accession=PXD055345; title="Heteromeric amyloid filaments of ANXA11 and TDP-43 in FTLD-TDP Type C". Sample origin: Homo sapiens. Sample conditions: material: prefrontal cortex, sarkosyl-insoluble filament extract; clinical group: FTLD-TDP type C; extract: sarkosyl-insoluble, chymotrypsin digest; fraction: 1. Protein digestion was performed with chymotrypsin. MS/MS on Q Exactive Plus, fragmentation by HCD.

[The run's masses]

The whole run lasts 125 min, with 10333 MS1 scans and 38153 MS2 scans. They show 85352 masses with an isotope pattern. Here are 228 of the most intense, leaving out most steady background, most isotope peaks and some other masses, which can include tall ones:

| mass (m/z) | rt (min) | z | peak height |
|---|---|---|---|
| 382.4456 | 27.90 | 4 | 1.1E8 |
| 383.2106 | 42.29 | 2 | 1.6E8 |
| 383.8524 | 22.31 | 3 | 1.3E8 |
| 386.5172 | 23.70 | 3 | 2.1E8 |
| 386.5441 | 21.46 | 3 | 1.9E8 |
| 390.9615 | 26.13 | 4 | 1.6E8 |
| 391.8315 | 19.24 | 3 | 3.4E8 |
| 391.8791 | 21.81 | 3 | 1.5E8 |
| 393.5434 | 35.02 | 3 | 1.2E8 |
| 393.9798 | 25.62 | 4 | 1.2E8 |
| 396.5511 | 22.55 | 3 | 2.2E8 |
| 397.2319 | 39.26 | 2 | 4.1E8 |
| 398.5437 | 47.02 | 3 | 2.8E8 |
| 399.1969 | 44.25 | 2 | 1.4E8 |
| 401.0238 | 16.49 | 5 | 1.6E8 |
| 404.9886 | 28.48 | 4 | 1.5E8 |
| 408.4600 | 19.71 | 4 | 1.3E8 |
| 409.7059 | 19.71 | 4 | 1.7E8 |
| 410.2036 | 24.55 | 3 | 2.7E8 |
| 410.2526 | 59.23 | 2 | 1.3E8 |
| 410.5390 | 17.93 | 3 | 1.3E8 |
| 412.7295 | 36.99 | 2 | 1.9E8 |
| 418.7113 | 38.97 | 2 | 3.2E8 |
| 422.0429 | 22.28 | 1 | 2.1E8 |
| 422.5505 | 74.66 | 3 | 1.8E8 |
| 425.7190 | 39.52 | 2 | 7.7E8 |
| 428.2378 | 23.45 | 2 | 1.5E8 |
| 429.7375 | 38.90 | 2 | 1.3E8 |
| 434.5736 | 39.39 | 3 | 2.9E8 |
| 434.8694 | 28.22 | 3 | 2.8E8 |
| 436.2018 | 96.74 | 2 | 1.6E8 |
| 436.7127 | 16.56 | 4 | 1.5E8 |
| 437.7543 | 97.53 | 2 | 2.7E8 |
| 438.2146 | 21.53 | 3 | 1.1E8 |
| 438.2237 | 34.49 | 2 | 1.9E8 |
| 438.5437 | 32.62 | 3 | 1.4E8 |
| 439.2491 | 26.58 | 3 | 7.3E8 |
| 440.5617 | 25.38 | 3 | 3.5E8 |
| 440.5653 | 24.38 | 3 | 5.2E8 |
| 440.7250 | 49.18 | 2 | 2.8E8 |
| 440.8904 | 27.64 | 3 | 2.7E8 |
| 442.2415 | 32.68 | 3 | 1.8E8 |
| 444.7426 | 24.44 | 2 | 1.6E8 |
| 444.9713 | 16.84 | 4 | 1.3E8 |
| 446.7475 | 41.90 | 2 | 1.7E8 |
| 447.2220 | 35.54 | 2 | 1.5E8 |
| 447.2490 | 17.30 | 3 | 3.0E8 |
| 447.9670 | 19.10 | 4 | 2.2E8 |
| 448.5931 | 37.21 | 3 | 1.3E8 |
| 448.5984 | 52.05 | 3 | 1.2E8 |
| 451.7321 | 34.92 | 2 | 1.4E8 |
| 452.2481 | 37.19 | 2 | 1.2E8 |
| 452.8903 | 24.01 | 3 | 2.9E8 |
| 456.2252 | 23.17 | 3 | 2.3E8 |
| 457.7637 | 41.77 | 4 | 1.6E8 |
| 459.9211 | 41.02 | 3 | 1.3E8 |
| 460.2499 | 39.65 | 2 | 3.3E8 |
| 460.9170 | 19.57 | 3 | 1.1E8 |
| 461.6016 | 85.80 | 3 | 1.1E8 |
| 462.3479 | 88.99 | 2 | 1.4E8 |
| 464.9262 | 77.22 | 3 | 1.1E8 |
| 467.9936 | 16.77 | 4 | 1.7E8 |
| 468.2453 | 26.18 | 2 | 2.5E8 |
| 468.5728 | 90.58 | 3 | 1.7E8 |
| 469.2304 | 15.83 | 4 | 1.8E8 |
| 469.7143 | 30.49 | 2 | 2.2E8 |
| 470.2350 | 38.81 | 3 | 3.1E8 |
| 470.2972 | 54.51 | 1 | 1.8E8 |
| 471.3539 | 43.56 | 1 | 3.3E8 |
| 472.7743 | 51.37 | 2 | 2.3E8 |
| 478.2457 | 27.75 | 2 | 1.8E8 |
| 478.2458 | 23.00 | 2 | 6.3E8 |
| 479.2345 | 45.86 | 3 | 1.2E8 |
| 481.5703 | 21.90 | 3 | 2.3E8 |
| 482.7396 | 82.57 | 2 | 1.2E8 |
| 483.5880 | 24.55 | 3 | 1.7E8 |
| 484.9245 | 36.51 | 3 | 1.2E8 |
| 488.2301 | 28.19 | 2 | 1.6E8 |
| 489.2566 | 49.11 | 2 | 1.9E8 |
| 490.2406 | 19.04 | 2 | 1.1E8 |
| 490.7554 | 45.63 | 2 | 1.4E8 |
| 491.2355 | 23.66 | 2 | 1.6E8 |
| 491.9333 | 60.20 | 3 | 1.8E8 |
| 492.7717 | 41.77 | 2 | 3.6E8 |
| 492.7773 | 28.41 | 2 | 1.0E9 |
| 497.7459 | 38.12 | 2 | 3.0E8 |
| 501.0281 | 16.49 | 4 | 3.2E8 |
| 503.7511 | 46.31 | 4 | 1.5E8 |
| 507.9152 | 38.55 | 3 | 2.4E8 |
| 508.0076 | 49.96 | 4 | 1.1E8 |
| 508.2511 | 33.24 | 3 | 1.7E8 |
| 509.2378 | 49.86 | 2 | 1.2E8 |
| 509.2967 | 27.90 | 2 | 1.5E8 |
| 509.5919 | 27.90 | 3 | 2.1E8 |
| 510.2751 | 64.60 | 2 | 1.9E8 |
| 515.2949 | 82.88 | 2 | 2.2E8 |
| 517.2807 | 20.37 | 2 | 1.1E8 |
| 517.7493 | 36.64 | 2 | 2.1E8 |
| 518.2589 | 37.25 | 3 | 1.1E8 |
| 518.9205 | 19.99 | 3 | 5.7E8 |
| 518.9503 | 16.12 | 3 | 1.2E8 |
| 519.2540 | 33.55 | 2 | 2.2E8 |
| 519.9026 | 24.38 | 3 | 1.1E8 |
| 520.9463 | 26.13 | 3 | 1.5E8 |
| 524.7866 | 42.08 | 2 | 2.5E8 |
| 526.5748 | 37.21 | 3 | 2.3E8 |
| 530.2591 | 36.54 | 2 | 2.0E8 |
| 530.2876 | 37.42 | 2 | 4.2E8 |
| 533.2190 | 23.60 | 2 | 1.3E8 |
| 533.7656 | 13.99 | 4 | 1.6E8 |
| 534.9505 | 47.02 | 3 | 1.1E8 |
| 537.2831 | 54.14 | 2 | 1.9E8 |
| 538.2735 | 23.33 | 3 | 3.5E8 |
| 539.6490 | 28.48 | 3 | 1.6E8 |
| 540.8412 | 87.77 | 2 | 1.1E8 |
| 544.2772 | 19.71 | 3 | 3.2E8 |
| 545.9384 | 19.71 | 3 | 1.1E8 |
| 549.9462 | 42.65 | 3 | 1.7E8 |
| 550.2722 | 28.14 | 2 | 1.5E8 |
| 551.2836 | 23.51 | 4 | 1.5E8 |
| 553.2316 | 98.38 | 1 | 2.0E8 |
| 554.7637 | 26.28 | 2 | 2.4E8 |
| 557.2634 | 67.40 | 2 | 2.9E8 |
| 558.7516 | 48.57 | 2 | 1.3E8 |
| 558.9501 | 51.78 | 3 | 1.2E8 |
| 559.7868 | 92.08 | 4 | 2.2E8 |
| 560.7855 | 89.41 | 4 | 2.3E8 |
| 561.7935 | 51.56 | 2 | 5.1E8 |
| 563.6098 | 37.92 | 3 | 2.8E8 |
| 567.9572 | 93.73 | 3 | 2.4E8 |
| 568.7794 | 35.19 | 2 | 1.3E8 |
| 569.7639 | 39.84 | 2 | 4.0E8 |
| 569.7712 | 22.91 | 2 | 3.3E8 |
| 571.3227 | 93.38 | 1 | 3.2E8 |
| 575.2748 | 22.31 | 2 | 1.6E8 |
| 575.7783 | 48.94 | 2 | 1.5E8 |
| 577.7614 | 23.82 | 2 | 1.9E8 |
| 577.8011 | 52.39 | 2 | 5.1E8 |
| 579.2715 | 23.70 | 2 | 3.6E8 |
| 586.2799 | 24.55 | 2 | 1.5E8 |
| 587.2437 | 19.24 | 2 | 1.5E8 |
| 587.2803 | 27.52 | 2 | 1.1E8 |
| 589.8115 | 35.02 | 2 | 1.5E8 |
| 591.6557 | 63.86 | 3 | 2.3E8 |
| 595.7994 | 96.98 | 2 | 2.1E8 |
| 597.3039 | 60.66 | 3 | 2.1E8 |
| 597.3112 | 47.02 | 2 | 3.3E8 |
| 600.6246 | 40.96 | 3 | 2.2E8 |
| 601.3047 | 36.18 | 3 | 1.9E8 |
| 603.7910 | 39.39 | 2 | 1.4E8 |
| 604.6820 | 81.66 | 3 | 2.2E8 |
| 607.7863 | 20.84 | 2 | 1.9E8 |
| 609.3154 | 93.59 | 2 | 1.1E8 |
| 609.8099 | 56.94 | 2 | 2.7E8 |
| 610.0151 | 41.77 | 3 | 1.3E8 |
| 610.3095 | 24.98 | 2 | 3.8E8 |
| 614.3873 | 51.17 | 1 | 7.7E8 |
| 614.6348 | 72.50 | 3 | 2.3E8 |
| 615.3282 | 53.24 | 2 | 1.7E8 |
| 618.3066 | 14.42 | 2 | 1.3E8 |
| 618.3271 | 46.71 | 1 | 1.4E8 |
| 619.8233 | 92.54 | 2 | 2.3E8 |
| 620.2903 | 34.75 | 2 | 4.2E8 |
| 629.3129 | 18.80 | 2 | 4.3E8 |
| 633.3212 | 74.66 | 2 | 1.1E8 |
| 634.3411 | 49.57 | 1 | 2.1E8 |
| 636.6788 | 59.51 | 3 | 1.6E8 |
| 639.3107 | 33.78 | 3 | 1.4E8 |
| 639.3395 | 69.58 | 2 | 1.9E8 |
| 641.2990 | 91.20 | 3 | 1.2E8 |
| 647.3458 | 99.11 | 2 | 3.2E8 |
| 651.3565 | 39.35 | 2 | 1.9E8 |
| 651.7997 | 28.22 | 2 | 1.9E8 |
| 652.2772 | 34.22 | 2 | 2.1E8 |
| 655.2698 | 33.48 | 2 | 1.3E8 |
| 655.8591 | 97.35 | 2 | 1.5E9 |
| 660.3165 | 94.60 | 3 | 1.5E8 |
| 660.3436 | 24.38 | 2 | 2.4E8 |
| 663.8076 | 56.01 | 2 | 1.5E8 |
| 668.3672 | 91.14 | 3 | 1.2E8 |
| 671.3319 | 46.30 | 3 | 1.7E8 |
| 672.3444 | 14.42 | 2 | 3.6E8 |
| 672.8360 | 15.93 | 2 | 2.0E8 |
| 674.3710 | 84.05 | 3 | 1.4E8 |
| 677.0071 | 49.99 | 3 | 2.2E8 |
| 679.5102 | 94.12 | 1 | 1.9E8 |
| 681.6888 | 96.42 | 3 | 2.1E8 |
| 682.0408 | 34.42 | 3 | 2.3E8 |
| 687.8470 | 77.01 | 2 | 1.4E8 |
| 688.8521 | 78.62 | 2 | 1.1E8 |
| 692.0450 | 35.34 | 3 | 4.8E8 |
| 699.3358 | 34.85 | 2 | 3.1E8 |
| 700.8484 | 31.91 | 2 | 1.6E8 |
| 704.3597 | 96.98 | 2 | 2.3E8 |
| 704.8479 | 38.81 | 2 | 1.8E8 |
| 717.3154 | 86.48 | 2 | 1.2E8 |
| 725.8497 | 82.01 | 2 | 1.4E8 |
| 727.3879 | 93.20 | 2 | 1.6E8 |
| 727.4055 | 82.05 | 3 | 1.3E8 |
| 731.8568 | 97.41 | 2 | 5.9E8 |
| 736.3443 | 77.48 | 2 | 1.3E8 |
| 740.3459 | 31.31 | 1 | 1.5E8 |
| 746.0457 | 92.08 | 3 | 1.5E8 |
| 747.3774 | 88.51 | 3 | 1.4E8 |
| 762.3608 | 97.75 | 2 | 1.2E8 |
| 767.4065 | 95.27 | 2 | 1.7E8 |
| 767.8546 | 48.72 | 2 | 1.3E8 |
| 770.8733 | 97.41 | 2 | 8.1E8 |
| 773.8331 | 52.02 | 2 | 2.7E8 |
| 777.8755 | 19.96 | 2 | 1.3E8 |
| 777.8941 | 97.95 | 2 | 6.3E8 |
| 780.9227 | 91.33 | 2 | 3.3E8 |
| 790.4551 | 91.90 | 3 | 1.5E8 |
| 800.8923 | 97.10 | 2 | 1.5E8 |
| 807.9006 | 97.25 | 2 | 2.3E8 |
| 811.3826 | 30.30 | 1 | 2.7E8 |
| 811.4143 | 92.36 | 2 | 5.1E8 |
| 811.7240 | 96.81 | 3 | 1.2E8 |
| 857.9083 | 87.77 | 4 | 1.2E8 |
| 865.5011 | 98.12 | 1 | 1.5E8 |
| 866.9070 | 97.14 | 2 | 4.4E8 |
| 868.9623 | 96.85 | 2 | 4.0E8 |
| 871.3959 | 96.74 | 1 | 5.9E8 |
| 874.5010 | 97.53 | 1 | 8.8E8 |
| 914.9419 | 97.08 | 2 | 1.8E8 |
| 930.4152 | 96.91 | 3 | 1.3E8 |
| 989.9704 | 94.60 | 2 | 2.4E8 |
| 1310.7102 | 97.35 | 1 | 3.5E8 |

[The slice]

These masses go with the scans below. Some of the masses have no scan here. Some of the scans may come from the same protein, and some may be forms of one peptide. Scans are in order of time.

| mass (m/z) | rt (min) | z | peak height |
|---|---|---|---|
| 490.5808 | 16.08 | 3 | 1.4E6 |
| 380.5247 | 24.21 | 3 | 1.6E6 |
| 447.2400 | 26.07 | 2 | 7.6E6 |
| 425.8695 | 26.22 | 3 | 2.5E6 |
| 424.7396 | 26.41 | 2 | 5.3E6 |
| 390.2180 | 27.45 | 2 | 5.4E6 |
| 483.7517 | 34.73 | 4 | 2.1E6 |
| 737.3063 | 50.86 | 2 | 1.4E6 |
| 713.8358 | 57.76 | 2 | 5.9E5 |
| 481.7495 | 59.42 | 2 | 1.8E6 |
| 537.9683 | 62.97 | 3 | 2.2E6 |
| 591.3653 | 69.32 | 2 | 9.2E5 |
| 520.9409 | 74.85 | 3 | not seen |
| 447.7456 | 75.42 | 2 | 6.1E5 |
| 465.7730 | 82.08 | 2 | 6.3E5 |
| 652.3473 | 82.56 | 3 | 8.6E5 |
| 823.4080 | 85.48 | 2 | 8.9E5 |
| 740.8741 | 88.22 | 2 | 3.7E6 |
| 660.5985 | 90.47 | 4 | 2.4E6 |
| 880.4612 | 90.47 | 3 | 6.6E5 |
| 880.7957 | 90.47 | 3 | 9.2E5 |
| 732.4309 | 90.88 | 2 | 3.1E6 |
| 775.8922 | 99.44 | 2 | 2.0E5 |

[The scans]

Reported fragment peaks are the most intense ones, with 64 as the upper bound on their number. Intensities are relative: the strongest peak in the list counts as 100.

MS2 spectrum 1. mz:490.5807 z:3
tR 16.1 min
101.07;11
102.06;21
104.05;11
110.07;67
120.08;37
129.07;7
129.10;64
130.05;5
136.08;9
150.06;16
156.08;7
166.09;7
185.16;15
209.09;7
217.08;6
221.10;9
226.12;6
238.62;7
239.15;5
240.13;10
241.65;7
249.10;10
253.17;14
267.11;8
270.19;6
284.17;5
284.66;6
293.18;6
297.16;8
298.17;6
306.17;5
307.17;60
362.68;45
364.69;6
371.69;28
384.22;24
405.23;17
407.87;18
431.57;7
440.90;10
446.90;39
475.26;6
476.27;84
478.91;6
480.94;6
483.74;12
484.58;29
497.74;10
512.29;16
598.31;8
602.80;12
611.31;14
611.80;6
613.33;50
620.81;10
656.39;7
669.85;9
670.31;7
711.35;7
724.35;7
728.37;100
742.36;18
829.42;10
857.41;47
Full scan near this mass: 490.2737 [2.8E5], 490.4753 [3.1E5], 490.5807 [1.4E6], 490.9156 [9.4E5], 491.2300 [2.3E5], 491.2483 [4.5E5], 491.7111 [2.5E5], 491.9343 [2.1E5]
Assignments:
  101.07 immonium Q
  102.06 immonium E
  104.05 immonium M
  110.07 immonium H
  150.06 y1
  217.08 internal TD
  249.10 internal EH-H2O
  253.17 b2-NH3
  267.11 internal EH
  270.19 b2
  298.17 b5-H2O^2+
  307.17 y5^2+
  362.68 y6-H2O^2+
  364.69 b6^2+
  371.69 y6^2+
  405.23 y3
  476.27 y4
  484.58 precursor-H2O^3+
  497.74 b8^2+
  512.29 b4
  602.80 b10-NH3^2+
  611.31 b10^2+
  613.33 y5
  670.31 y11-NH3^2+
  724.35 y6-H2O
  728.37 b6
  742.36 y6
  829.42 a7
  857.41 b7
Interpretation: LRQNTDEHARVM
Confidence: 0.99
Protein: Dolichyl-diphosphooligosaccharide--protein glycosyltransferase subunit STT3B (STT3B, Q8TCJ2)

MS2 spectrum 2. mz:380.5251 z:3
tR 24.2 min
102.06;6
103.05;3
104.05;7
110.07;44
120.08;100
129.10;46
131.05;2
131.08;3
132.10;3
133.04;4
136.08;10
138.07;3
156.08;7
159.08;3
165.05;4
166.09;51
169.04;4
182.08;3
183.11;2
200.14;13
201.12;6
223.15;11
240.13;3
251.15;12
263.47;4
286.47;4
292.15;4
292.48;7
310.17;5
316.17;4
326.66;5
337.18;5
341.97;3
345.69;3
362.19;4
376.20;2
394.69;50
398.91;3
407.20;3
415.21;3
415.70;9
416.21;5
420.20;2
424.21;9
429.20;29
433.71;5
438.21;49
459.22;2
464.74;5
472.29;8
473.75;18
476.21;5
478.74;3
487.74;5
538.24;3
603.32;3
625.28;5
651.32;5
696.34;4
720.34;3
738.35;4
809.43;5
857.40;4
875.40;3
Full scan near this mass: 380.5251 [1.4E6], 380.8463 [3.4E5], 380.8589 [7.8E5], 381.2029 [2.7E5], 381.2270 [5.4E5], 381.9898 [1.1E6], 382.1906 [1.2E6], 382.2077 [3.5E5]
Assignments:
  102.06 immonium E
  110.07 immonium H
  120.08 immonium F
  166.09 y1
  223.15 a2
  251.15 b2
  337.18 b5^2+
  394.69 b6^2+
  429.20 b7-H2O^2+
  438.21 b7^2+
  478.74 b8-H2O^2+
  487.74 b8^2+
  538.24 internal ERHD
  857.40 b7-H2O
Interpretation: HLERHDSVF
Confidence: 0.99
Protein: Superkiller complex protein 2 (SKIC2, Q15477)

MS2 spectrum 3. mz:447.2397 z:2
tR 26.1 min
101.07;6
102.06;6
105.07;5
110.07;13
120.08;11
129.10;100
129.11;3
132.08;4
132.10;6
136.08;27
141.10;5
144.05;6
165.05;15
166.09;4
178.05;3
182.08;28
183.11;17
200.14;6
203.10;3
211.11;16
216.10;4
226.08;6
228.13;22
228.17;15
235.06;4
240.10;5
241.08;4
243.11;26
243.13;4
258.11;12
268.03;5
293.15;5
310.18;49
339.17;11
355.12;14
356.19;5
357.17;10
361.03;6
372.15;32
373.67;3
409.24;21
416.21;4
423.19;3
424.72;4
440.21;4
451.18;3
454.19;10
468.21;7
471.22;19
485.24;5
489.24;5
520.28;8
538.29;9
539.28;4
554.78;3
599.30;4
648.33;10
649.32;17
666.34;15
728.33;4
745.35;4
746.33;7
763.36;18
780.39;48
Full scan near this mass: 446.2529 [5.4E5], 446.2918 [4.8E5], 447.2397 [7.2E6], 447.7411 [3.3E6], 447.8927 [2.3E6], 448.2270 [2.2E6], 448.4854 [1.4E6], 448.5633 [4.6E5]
Assignments:
  101.07 immonium Q
  102.06 immonium E
  136.08 immonium Y
  182.08 y1
  200.14 a2
  211.11 b2-NH3
  228.13 b2
  228.17 internal VK
  240.10 internal QE-H2O
  243.11 internal NQ
  258.11 internal QE
  293.15 y2-NH3
  310.18 y2
  339.17 b3-NH3
  356.19 b3
  357.17 internal QEV
  372.15 internal NQE
  409.24 y3
  468.21 b4-NH3
  471.22 internal NQEV
  485.24 b4
  520.28 y4-H2O
  538.29 y4
  648.33 y5-H2O
  649.32 y5-NH3
  666.34 y5
  763.36 y6-NH3
  780.39 y6
Interpretation: INQEVKY
Confidence: 0.99
Protein: Ubiquitin carboxyl-terminal hydrolase 14 (USP14, P54578)

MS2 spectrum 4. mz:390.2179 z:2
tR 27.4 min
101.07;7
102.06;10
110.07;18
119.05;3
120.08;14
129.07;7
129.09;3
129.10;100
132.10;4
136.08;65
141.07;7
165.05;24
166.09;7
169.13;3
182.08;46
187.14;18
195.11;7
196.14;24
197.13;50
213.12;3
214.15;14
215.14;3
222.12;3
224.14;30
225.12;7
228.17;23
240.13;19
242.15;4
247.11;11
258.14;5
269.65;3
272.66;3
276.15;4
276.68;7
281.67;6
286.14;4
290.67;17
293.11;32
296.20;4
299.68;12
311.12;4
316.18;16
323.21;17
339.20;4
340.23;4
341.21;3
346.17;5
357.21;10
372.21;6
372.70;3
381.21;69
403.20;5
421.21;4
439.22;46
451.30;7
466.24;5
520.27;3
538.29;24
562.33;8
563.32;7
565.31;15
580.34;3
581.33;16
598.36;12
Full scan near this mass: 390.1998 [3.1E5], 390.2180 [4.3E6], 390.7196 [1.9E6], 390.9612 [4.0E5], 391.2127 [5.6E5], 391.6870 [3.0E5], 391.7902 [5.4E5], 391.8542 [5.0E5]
Assignments:
  101.07 a2
  102.06 immonium E
  129.07 b2
  136.08 immonium Y
  182.08 y1
  214.15 a3
  224.14 b3-H2O
  228.17 internal VK
  240.13 internal KE-H2O
  242.15 b3
  258.14 internal KE
  269.65 y4^2+
  290.67 b6-H2O^2+
  293.11 y2-H2O
  299.68 b6^2+
  311.12 y2
  323.21 b4-H2O
  339.20 internal VKE-H2O
  357.21 internal VKE
  381.21 precursor-H2O^2+
  421.21 y3-H2O
  439.22 y3
  451.30 b5-H2O
  520.27 y4-H2O
  538.29 y4
  580.34 b6-H2O
  581.33 b6-NH3
  598.36 b6
Interpretation: AGIVKEY
Confidence: 0.95
Next best: QLVIGSY (0.05)
Protein: Prestin (SLC26A5, P58743)

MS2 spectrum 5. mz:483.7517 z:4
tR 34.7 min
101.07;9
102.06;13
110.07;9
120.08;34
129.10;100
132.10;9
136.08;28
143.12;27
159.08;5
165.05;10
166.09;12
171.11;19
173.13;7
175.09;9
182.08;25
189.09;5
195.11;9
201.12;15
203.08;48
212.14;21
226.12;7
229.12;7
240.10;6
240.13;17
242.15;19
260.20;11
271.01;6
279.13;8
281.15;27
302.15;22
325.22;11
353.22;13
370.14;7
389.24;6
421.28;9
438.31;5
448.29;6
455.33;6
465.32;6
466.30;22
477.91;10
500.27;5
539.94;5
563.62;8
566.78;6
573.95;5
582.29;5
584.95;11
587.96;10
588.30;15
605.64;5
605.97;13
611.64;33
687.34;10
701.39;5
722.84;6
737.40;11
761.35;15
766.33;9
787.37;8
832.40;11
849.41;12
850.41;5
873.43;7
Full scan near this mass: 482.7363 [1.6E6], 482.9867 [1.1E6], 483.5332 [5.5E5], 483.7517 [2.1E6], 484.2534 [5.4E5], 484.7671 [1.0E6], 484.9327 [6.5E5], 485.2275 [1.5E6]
Assignments:
  101.07 immonium Q
  102.06 immonium E
  120.08 immonium F
  132.10 y1
  143.12 a2
  171.11 b2
  260.20 y2
  389.24 y3
  500.27 y4-NH3
  587.96 y15^3+
  588.30 y15^3+ isotope
  611.64 y16^3+
  701.39 y6
  873.43 y8
Interpretation: VAERFQEAKGDSPQEKL
Confidence: 0.90
Protein: Transcription factor A, mitochondrial (TFAM, Q00059)

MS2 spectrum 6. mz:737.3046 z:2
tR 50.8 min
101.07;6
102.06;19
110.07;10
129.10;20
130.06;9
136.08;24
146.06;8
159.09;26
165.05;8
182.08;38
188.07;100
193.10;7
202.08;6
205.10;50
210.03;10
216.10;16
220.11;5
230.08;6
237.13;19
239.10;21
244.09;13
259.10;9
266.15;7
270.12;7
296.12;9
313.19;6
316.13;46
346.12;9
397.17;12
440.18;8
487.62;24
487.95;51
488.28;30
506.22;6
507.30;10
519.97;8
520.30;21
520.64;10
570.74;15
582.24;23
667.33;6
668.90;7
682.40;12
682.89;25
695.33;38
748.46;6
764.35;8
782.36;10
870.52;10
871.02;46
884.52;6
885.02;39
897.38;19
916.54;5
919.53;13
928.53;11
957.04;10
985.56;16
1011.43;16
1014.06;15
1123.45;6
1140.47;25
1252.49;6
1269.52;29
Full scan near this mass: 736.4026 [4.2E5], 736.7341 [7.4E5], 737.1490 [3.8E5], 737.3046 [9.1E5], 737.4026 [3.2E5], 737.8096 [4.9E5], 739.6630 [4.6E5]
Assignments:
  101.07 immonium Q
  102.06 immonium E
  110.07 immonium H
  159.09 immonium W
  205.10 y1
  237.13 b2
  316.13 y2-H2O
  346.12 internal C[Carbamidomethyl]GQ
  397.17 b3
  506.22 b9^2+
  570.74 b10^2+
  582.24 b5
  667.33 a6
  695.33 b6
  764.35 b7-H2O
  782.36 b7
  897.38 b8
  1011.43 b9
  1123.45 b10-NH3
  1140.47 b10
  1252.49 b11-NH3
  1269.52 b11
Interpretation: VHC[Carbamidomethyl]GQLSDNEEW
Confidence: 0.99
Protein: cGMP-dependent 3',5'-cyclic phosphodiesterase (PDE2A, O00408)

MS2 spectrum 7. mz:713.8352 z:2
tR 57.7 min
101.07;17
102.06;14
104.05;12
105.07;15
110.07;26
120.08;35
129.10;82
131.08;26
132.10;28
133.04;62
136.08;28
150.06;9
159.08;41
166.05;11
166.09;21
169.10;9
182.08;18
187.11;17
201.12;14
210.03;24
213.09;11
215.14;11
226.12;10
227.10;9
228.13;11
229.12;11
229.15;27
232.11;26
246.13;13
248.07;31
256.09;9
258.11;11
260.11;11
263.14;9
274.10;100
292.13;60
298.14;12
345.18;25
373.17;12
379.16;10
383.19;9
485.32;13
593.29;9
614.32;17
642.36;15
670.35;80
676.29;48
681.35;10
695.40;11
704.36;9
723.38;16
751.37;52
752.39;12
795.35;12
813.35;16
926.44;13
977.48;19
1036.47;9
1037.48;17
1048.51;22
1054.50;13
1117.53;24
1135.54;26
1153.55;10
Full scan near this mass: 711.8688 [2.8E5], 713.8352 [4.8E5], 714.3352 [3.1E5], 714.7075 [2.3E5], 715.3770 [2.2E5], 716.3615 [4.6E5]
Assignments:
  101.07 immonium Q
  102.06 immonium E
  110.07 immonium H
  131.08 a2
  132.10 y1
  133.04 immonium C(cam)
  159.08 b2
  227.10 internal PE
  228.13 internal VQ
  248.07 internal SC[Carbamidomethyl]
  256.09 b3-H2O
  274.10 b3
  292.13 y2
  298.14 internal PEA
  345.18 a4
  373.17 b4
  379.16 y3
  614.32 b6
  676.29 y6
  723.38 a7
  751.37 b7
  795.35 y7-H2O
  813.35 y7
  926.44 y8
  977.48 b9
  1037.48 y9-NH3
  1048.51 b10
  1054.50 y9
  1117.53 b11-H2O
  1135.54 b11
Interpretation: TGDVQLHPEASC[Carbamidomethyl]L
Confidence: 0.99
Protein: Superkiller complex protein 2 (SKIC2, Q15477)

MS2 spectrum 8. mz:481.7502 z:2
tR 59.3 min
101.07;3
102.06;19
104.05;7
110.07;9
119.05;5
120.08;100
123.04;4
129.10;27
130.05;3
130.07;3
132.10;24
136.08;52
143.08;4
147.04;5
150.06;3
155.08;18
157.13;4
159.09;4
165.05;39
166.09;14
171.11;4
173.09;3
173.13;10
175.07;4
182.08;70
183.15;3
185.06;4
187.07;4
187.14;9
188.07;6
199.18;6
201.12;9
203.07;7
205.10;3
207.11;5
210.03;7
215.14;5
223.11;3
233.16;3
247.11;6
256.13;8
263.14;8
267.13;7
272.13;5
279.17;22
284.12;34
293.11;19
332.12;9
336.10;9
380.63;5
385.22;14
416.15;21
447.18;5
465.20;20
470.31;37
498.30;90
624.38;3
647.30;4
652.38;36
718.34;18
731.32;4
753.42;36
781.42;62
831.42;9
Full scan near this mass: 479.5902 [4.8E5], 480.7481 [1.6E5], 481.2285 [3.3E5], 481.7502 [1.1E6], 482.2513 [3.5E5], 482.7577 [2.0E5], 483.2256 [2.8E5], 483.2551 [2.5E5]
Assignments:
  102.06 immonium E
  136.08 immonium Y
  182.08 y1
  272.13 b2
  284.12 internal PGE
  293.11 y2-H2O
  385.22 b3
  447.18 y4-H2O
  465.20 y4
  470.31 a4
  498.30 b4
  624.38 a6
  652.38 b6
  753.42 a7
  781.42 b7
Interpretation: RDLLPGEY
Confidence: 0.99
Protein: Superkiller complex protein 2 (SKIC2, Q15477)

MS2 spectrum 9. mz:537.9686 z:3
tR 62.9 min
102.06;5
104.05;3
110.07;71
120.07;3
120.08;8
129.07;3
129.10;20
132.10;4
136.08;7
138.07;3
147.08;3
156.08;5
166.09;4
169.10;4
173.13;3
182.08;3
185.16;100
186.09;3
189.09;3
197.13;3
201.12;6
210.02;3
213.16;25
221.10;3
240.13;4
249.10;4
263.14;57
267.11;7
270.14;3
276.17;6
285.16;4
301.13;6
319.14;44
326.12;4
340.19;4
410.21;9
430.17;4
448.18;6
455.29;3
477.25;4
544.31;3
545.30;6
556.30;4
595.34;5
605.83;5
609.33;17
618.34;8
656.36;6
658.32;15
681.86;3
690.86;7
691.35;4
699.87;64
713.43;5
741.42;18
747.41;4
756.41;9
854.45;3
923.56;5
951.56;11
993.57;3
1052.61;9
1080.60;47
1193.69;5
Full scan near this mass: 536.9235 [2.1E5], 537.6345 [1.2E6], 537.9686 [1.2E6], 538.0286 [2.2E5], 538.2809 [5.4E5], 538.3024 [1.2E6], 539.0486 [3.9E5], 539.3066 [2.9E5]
Assignments:
  102.06 immonium E
  110.07 immonium H
  136.08 immonium Y
  173.13 internal IS-CO
  182.08 y1
  185.16 a2
  189.09 internal ST
  197.13 internal PV
  201.12 internal IS
  213.16 b2
  249.10 internal EH-H2O
  267.11 internal EH
  301.13 y2-H2O
  319.14 y2
  340.19 internal PLE
  430.17 y3-H2O
  448.18 y3
  477.25 internal PLEH
  556.30 y9^2+
  605.83 y10^2+
  656.36 y11^2+
  658.32 y5
  690.86 y12-H2O^2+
  691.35 y12-NH3^2+
  699.87 y12^2+
  747.41 y13-H2O^2+
  756.41 y13^2+
Interpretation: VISTVTRPVPLEHY picked at isotope +1
Confidence: 0.99
Protein: Superkiller complex protein 2 (SKIC2, Q15477)

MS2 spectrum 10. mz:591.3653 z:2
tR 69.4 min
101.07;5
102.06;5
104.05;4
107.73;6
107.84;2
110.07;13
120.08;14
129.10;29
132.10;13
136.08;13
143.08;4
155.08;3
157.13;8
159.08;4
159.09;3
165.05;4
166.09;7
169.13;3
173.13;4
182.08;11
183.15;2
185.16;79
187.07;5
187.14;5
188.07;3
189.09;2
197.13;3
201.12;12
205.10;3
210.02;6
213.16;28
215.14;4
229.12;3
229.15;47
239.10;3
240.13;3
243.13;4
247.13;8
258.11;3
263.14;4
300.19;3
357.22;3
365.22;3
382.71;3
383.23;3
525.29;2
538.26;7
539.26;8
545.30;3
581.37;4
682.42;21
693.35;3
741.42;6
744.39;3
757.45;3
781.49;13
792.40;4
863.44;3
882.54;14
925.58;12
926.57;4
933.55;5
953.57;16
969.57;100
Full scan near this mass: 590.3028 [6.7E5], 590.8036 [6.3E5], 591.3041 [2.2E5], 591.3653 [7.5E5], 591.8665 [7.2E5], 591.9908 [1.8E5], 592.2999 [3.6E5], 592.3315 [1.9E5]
Assignments:
  132.10 y1
  169.13 internal PV-CO
  173.13 internal IS-CO
  185.16 a2
  189.09 internal ST
  197.13 internal PV
  201.12 internal IS
  213.16 b2
  229.15 y2
  300.19 b3
  383.23 b4-H2O
  581.37 y5
  682.42 y6
  781.49 y7
  882.54 y8
  925.58 a9
  953.57 b9
  969.57 y9
Interpretation: VISTVTRPVPL
Confidence: 0.99
Protein: Superkiller complex protein 2 (SKIC2, Q15477)

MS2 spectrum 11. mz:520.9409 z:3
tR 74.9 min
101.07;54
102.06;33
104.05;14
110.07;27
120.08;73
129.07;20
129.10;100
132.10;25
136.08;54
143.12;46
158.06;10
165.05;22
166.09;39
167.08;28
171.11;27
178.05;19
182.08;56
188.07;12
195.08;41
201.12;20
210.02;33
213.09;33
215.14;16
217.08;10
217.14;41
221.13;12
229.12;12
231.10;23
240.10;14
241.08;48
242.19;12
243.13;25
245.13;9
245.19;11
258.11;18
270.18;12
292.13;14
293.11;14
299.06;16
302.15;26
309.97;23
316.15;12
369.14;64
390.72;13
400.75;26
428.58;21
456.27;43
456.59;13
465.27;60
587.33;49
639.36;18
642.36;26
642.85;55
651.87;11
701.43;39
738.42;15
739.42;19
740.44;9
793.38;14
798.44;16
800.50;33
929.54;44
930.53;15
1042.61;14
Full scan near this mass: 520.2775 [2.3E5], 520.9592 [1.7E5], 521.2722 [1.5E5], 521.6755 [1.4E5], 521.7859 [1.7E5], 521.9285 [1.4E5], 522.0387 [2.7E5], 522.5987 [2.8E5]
Assignments:
  101.07 immonium Q
  102.06 a1
  104.05 immonium M
  132.10 y1
  231.10 a2
  241.08 b2-H2O
  245.19 y2
  369.14 b3-H2O
  400.75 y7^2+
  456.27 y8-H2O^2+
  465.27 y8^2+
  587.33 y10^2+
  642.36 y11-H2O^2+
  642.85 y11-NH3^2+
  701.43 y6
  800.50 y7
  929.54 y8
Interpretation: EEQMIEVGRKDLL picked at isotope +1
Confidence: 0.98
Protein: Transcription factor A, mitochondrial (TFAM, Q00059)

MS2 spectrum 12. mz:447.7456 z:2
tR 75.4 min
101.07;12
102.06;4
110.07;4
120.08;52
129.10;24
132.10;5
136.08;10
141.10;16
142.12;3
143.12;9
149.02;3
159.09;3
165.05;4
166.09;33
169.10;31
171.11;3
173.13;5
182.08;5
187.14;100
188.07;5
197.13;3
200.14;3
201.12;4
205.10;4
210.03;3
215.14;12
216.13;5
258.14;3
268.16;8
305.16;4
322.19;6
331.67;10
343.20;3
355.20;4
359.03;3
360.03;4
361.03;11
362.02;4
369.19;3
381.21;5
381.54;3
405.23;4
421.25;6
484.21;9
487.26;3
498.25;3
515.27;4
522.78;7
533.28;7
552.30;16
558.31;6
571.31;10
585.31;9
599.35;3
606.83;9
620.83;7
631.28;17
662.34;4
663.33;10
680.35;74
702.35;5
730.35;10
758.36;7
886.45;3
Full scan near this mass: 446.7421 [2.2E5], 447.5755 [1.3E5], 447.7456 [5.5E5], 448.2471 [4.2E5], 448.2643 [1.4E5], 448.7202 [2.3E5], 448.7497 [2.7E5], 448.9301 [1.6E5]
Assignments:
  101.07 immonium Q
  120.08 immonium F
  166.09 y1
  187.14 a2
  197.13 b2-H2O
  215.14 b2
  305.16 y2-NH3
  322.19 y2
  343.20 b3
  421.25 y3
  515.27 internal QMVR
  552.30 y4
  663.33 y5-NH3
  680.35 y5
Interpretation: TIQMVRF
Confidence: 0.99
Protein: Ubiquitin carboxyl-terminal hydrolase 14 (USP14, P54578)
Probable second peptide in the scan: RPDDFVF (2+), giving b3 369.19, b4 484.21, b5 631.28, b6 730.35

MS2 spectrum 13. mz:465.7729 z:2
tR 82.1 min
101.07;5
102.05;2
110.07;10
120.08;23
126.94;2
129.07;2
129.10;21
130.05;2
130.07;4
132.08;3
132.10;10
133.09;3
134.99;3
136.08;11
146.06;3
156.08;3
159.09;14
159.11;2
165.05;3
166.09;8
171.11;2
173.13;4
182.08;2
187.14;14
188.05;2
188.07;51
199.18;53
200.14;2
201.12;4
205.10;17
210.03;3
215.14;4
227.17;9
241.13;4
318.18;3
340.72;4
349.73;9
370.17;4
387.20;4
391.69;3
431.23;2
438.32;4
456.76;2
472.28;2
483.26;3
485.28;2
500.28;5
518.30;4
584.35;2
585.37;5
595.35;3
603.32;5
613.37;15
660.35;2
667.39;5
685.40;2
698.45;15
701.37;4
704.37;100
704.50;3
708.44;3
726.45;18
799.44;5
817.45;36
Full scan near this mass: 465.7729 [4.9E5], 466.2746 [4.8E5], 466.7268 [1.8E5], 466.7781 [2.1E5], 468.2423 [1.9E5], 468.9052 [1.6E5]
Assignments:
  102.05 immonium E
  159.09 immonium W
  187.14 internal LT-CO
  199.18 a2
  205.10 y1
  215.14 internal LT
  227.17 b2
  318.18 y2
  387.20 internal TRE
  456.76 precursor-H2O^2+
  500.28 internal LTRE
  585.37 a5
  595.35 b5-H2O
  603.32 y4
  613.37 b5
  698.45 a6
  704.37 y5
  708.44 b6-H2O
  726.45 b6
  799.44 y6-H2O
  817.45 y6
Interpretation: LLTRELW
Confidence: 0.99
Protein: Dolichyl-diphosphooligosaccharide--protein glycosyltransferase subunit STT3B (STT3B, Q8TCJ2)

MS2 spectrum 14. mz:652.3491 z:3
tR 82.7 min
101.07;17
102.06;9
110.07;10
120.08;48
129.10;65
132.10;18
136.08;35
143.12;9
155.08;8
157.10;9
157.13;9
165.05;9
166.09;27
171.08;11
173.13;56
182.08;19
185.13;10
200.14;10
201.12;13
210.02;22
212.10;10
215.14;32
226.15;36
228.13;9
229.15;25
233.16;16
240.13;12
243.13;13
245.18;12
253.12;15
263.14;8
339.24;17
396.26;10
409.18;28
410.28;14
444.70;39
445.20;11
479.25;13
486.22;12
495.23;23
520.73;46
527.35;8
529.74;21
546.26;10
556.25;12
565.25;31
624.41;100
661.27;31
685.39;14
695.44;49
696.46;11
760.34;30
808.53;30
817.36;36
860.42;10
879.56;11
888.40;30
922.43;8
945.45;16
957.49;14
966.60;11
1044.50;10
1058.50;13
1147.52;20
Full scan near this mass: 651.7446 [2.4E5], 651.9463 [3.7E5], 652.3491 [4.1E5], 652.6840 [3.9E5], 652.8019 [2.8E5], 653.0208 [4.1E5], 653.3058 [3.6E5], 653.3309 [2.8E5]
Assignments:
  102.06 immonium E
  129.10 internal VG-CO
  132.10 y1
  155.08 internal GP
  157.10 internal VG
  157.13 internal AL-CO
  185.13 internal AL
  226.15 internal PK
  228.13 internal VGA
  229.15 y2
  339.24 internal PKI
  396.26 internal PKIG
  409.18 b8^2+
  410.28 internal LAPK
  444.70 b9^2+
  486.22 b10-H2O^2+
  495.23 b10^2+
  527.35 y5
  529.74 b11-H2O^2+
  565.25 b12-H2O^2+
  624.41 y6
  661.27 b6
  695.44 y7
  760.34 b7
  808.53 y8
  817.36 b8
  879.56 y9
  888.40 b9
  966.60 y10
  1147.52 b12
Interpretation: RC[Carbamidomethyl]TGGEVGATSALAPKIGPL
Confidence: 0.99
Protein: Large ribosomal subunit protein uL11 (RPL12, P30050)

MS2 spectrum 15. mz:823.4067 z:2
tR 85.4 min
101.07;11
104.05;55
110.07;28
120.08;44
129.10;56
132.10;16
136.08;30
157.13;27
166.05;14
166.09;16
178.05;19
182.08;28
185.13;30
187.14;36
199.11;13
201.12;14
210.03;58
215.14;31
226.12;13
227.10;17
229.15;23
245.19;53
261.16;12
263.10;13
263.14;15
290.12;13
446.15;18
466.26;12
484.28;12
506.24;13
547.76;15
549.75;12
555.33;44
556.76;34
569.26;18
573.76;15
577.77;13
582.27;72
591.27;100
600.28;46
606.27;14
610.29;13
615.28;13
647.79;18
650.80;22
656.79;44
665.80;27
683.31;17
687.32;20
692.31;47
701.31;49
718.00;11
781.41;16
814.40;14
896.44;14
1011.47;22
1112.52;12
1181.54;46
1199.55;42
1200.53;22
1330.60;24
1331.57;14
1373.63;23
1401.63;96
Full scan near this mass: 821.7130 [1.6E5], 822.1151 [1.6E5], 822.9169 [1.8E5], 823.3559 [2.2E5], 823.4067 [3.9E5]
Assignments:
  104.05 immonium M
  132.10 y1
  157.13 internal AI-CO
  185.13 internal AI
  199.11 b2
  201.12 internal SL
  227.10 internal PE
  245.19 y2
  290.12 internal SMA
  506.24 b9^2+
  547.76 b10-H2O^2+
  555.33 b5
  556.76 b10^2+
  591.27 b11-H2O^2+
  600.28 b11^2+
  656.79 b12-H2O^2+
  665.80 b12^2+
  692.31 b13-H2O^2+
  701.31 b13^2+
  781.41 b7
  814.40 precursor-H2O^2+
  896.44 b8
  1011.47 b9
  1112.52 b10
  1181.54 b11-H2O
  1199.55 b11
  1330.60 b12
  1373.63 a13
  1401.63 b13
Interpretation: TPRSLPEDDTSMAIL
Confidence: 0.99
Protein: cGMP-dependent 3',5'-cyclic phosphodiesterase (PDE2A, O00408)

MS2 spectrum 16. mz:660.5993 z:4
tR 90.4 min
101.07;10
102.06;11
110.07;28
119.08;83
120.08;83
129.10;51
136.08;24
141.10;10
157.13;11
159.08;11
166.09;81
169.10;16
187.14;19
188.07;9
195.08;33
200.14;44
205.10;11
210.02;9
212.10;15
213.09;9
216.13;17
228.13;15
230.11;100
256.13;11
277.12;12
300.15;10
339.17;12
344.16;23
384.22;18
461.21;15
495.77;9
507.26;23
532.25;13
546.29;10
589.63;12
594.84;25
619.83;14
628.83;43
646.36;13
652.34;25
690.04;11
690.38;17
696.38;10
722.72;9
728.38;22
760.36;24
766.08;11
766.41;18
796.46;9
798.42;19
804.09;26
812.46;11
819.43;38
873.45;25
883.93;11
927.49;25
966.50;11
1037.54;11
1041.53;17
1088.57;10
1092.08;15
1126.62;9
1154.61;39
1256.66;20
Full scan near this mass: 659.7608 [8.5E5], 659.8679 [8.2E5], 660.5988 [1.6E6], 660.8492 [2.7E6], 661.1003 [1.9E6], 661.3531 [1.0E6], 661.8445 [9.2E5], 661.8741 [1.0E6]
Assignments:
  101.07 immonium Q
  102.06 immonium E
  110.07 immonium H
  120.08 immonium F
  141.10 internal PA-CO
  159.08 internal AS
  166.09 y1
  169.10 internal PA
  200.14 internal NI-CO
  212.10 b2-H2O
  213.09 b2-NH3
  216.13 internal SK
  228.13 internal NI
  230.11 b2
  256.13 internal PAS
  300.15 internal GLE
  344.16 b3
  384.22 internal PASK
  461.21 y4
  532.25 y5
  619.83 y12-H2O^2+
  628.83 y12^2+
  690.04 y20^3+
  690.38 y20^3+ isotope
  728.38 y21^3+
  760.36 y7
  766.08 y22^3+
  766.41 y22^3+ isotope
  798.42 y16-NH3^2+
  804.09 y23^3+
  873.45 y8
  1088.57 y10
  1092.08 y21^2+
  1256.66 y12
Interpretation: TQNIDGLERVSGIPASKLVEAHGTF
Confidence: 0.90
Protein: NAD-dependent protein deacetylase sirtuin-3, mitochondrial (SIRT3, Q9NTG7)

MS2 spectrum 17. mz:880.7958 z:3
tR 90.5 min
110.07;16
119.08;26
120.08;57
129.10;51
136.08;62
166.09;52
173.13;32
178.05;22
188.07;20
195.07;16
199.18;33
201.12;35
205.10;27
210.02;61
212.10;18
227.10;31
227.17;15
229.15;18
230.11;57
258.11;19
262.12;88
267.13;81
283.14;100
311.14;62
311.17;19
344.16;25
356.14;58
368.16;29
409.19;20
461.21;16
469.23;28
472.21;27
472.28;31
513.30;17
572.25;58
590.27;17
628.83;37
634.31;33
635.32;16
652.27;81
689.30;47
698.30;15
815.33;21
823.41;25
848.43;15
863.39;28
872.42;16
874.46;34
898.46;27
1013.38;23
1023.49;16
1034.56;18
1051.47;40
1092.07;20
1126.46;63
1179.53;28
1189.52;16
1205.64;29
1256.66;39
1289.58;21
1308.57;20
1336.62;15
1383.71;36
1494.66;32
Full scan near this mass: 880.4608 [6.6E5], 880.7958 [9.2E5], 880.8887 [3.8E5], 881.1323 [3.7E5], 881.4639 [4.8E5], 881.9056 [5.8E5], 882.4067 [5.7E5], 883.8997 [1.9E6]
Assignments:
  110.07 immonium H
  120.08 immonium F
  166.09 y1
  212.10 b2-H2O
  230.11 b2
  267.13 y2
  344.16 b3
  461.21 y4
  628.83 y12^2+
  874.46 precursor-H2O^3+
  1034.56 y20^2+
  1092.07 y21^2+
  1205.64 y23^2+
  1256.66 y12
  1383.71 b13
Interpretation: TQNIDGLERVSGIPASKLVEAHGTF picked at isotope +1
Confidence: 0.90
Protein: NAD-dependent protein deacetylase sirtuin-3, mitochondrial (SIRT3, Q9NTG7)

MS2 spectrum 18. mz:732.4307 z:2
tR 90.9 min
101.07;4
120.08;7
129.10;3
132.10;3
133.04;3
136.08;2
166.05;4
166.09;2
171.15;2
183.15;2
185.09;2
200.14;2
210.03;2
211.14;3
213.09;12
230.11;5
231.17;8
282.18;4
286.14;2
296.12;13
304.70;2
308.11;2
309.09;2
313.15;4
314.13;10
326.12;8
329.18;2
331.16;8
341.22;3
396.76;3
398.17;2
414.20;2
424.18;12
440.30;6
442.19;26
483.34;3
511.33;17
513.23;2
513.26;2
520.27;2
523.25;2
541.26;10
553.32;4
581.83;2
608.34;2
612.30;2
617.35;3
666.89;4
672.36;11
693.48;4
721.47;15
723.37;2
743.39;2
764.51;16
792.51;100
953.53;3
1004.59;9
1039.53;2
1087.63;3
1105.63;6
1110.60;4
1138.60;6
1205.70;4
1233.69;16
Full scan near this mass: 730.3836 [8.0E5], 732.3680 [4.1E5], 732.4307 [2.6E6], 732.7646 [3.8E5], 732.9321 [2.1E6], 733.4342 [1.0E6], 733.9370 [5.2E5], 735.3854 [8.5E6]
Assignments:
  101.07 immonium Q
  132.10 y1
  183.15 internal PL-CO
  185.09 internal PD-CO
  211.14 internal PL
  213.09 internal PD
  230.11 internal TQ
  231.17 y2
  282.18 internal APL
  296.12 internal PDT-H2O
  314.13 internal PDT
  329.18 internal TQV
  341.22 y3-H2O
  396.76 b8^2+
  440.30 b4
  442.19 internal PDTQ
  483.34 a5
  511.33 b5
  541.26 internal PDTQV
  553.32 b11^2+
  608.34 b12-H2O^2+
  617.35 b12^2+
  666.89 b13^2+
  672.36 y6
  693.48 a7
  721.47 b7
  743.39 y7
  764.51 a8
  792.51 b8
  953.53 y9
  1004.59 b10
  1087.63 b11-H2O
  1105.63 b11
  1205.70 a12
  1233.69 b12
Interpretation: ARLVAPLAPDTQVL
Confidence: 0.99
Protein: cGMP-dependent 3',5'-cyclic phosphodiesterase (PDE2A, O00408)

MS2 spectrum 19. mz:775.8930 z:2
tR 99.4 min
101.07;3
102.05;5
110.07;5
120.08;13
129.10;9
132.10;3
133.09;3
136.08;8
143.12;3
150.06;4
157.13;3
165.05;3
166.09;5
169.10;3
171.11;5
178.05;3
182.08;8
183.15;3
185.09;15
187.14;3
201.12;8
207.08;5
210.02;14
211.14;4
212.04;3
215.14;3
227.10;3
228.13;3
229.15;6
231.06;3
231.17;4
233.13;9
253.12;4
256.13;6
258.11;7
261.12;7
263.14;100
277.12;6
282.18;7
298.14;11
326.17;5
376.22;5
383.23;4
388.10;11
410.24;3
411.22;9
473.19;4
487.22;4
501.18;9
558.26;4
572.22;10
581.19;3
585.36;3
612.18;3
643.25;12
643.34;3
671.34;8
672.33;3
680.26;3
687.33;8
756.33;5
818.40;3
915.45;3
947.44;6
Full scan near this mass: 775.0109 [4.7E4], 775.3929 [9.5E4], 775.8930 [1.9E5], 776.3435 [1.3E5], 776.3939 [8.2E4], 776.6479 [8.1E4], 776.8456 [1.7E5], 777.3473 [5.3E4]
Assignments: none made
Interpretation: unknown

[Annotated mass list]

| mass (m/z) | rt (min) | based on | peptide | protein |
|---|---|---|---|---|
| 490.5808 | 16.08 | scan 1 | LRQNTDEHARVM | STT3B |
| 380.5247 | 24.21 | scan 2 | HLERHDSVF | SKIC2 |
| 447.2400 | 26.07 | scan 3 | INQEVKY | USP14 |
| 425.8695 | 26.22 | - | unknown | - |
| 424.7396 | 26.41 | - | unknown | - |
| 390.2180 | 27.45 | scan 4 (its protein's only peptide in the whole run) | AGIVKEY | SLC26A5 (rests on one peptide) |
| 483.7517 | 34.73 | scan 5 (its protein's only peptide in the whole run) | VAERFQEAKGDSPQEKL | TFAM (rests on one peptide) |
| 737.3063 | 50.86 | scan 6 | VHC[Carbamidomethyl]GQLSDNEEW | PDE2A |
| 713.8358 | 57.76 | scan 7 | TGDVQLHPEASC[Carbamidomethyl]L | SKIC2 |
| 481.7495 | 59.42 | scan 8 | RDLLPGEY | SKIC2 |
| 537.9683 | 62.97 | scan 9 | VISTVTRPVPLEHY picked at isotope +1 | SKIC2 |
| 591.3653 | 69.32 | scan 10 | VISTVTRPVPL | SKIC2 |
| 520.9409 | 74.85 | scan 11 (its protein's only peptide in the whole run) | EEQMIEVGRKDLL picked at isotope +1 | TFAM (rests on one peptide) |
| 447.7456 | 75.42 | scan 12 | TIQMVRF | USP14 |
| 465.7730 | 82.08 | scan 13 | LLTRELW | STT3B |
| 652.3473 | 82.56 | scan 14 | RC[Carbamidomethyl]TGGEVGATSALAPKIGPL | RPL12 |
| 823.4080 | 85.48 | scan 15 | TPRSLPEDDTSMAIL | PDE2A |
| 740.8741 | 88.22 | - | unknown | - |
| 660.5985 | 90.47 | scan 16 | TQNIDGLERVSGIPASKLVEAHGTF | SIRT3 |
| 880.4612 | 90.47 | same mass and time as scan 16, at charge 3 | TQNIDGLERVSGIPASKLVEAHGTF | SIRT3 |
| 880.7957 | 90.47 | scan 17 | TQNIDGLERVSGIPASKLVEAHGTF picked at isotope +1 | SIRT3 |
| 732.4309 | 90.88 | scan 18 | ARLVAPLAPDTQVL | PDE2A |
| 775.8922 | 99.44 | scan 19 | unknown | - |

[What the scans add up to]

- Scans 1 and 13: 2 peptides of Dolichyl-diphosphooligosaccharide--protein glycosyltransferase subunit STT3B (STT3B, Q8TCJ2). These scans cover residues 187-193 and 591-602 of its 826 residues.
- Scans 2, 7, 8, 9 and 10: 5 peptides of Superkiller complex protein 2 (SKIC2, Q15477). These scans cover residues 321-329, 384-396, 477-490 and 690-697 of its 1246 residues.
- Scans 3 and 12: 2 peptides of Ubiquitin carboxyl-terminal hydrolase 14 (USP14, P54578). These scans cover residues 279-285 and 325-331 of its 494 residues.
- Scans 5 and 11: 2 peptides of Transcription factor A, mitochondrial (TFAM, Q00059). These scans cover residues 166-182 and 219-231 of its 246 residues.
- Scans 6, 15 and 18: 3 peptides of cGMP-dependent 3',5'-cyclic phosphodiesterase (PDE2A, O00408). These scans cover residues 133-146, 164-175 and 606-620 of its 941 residues.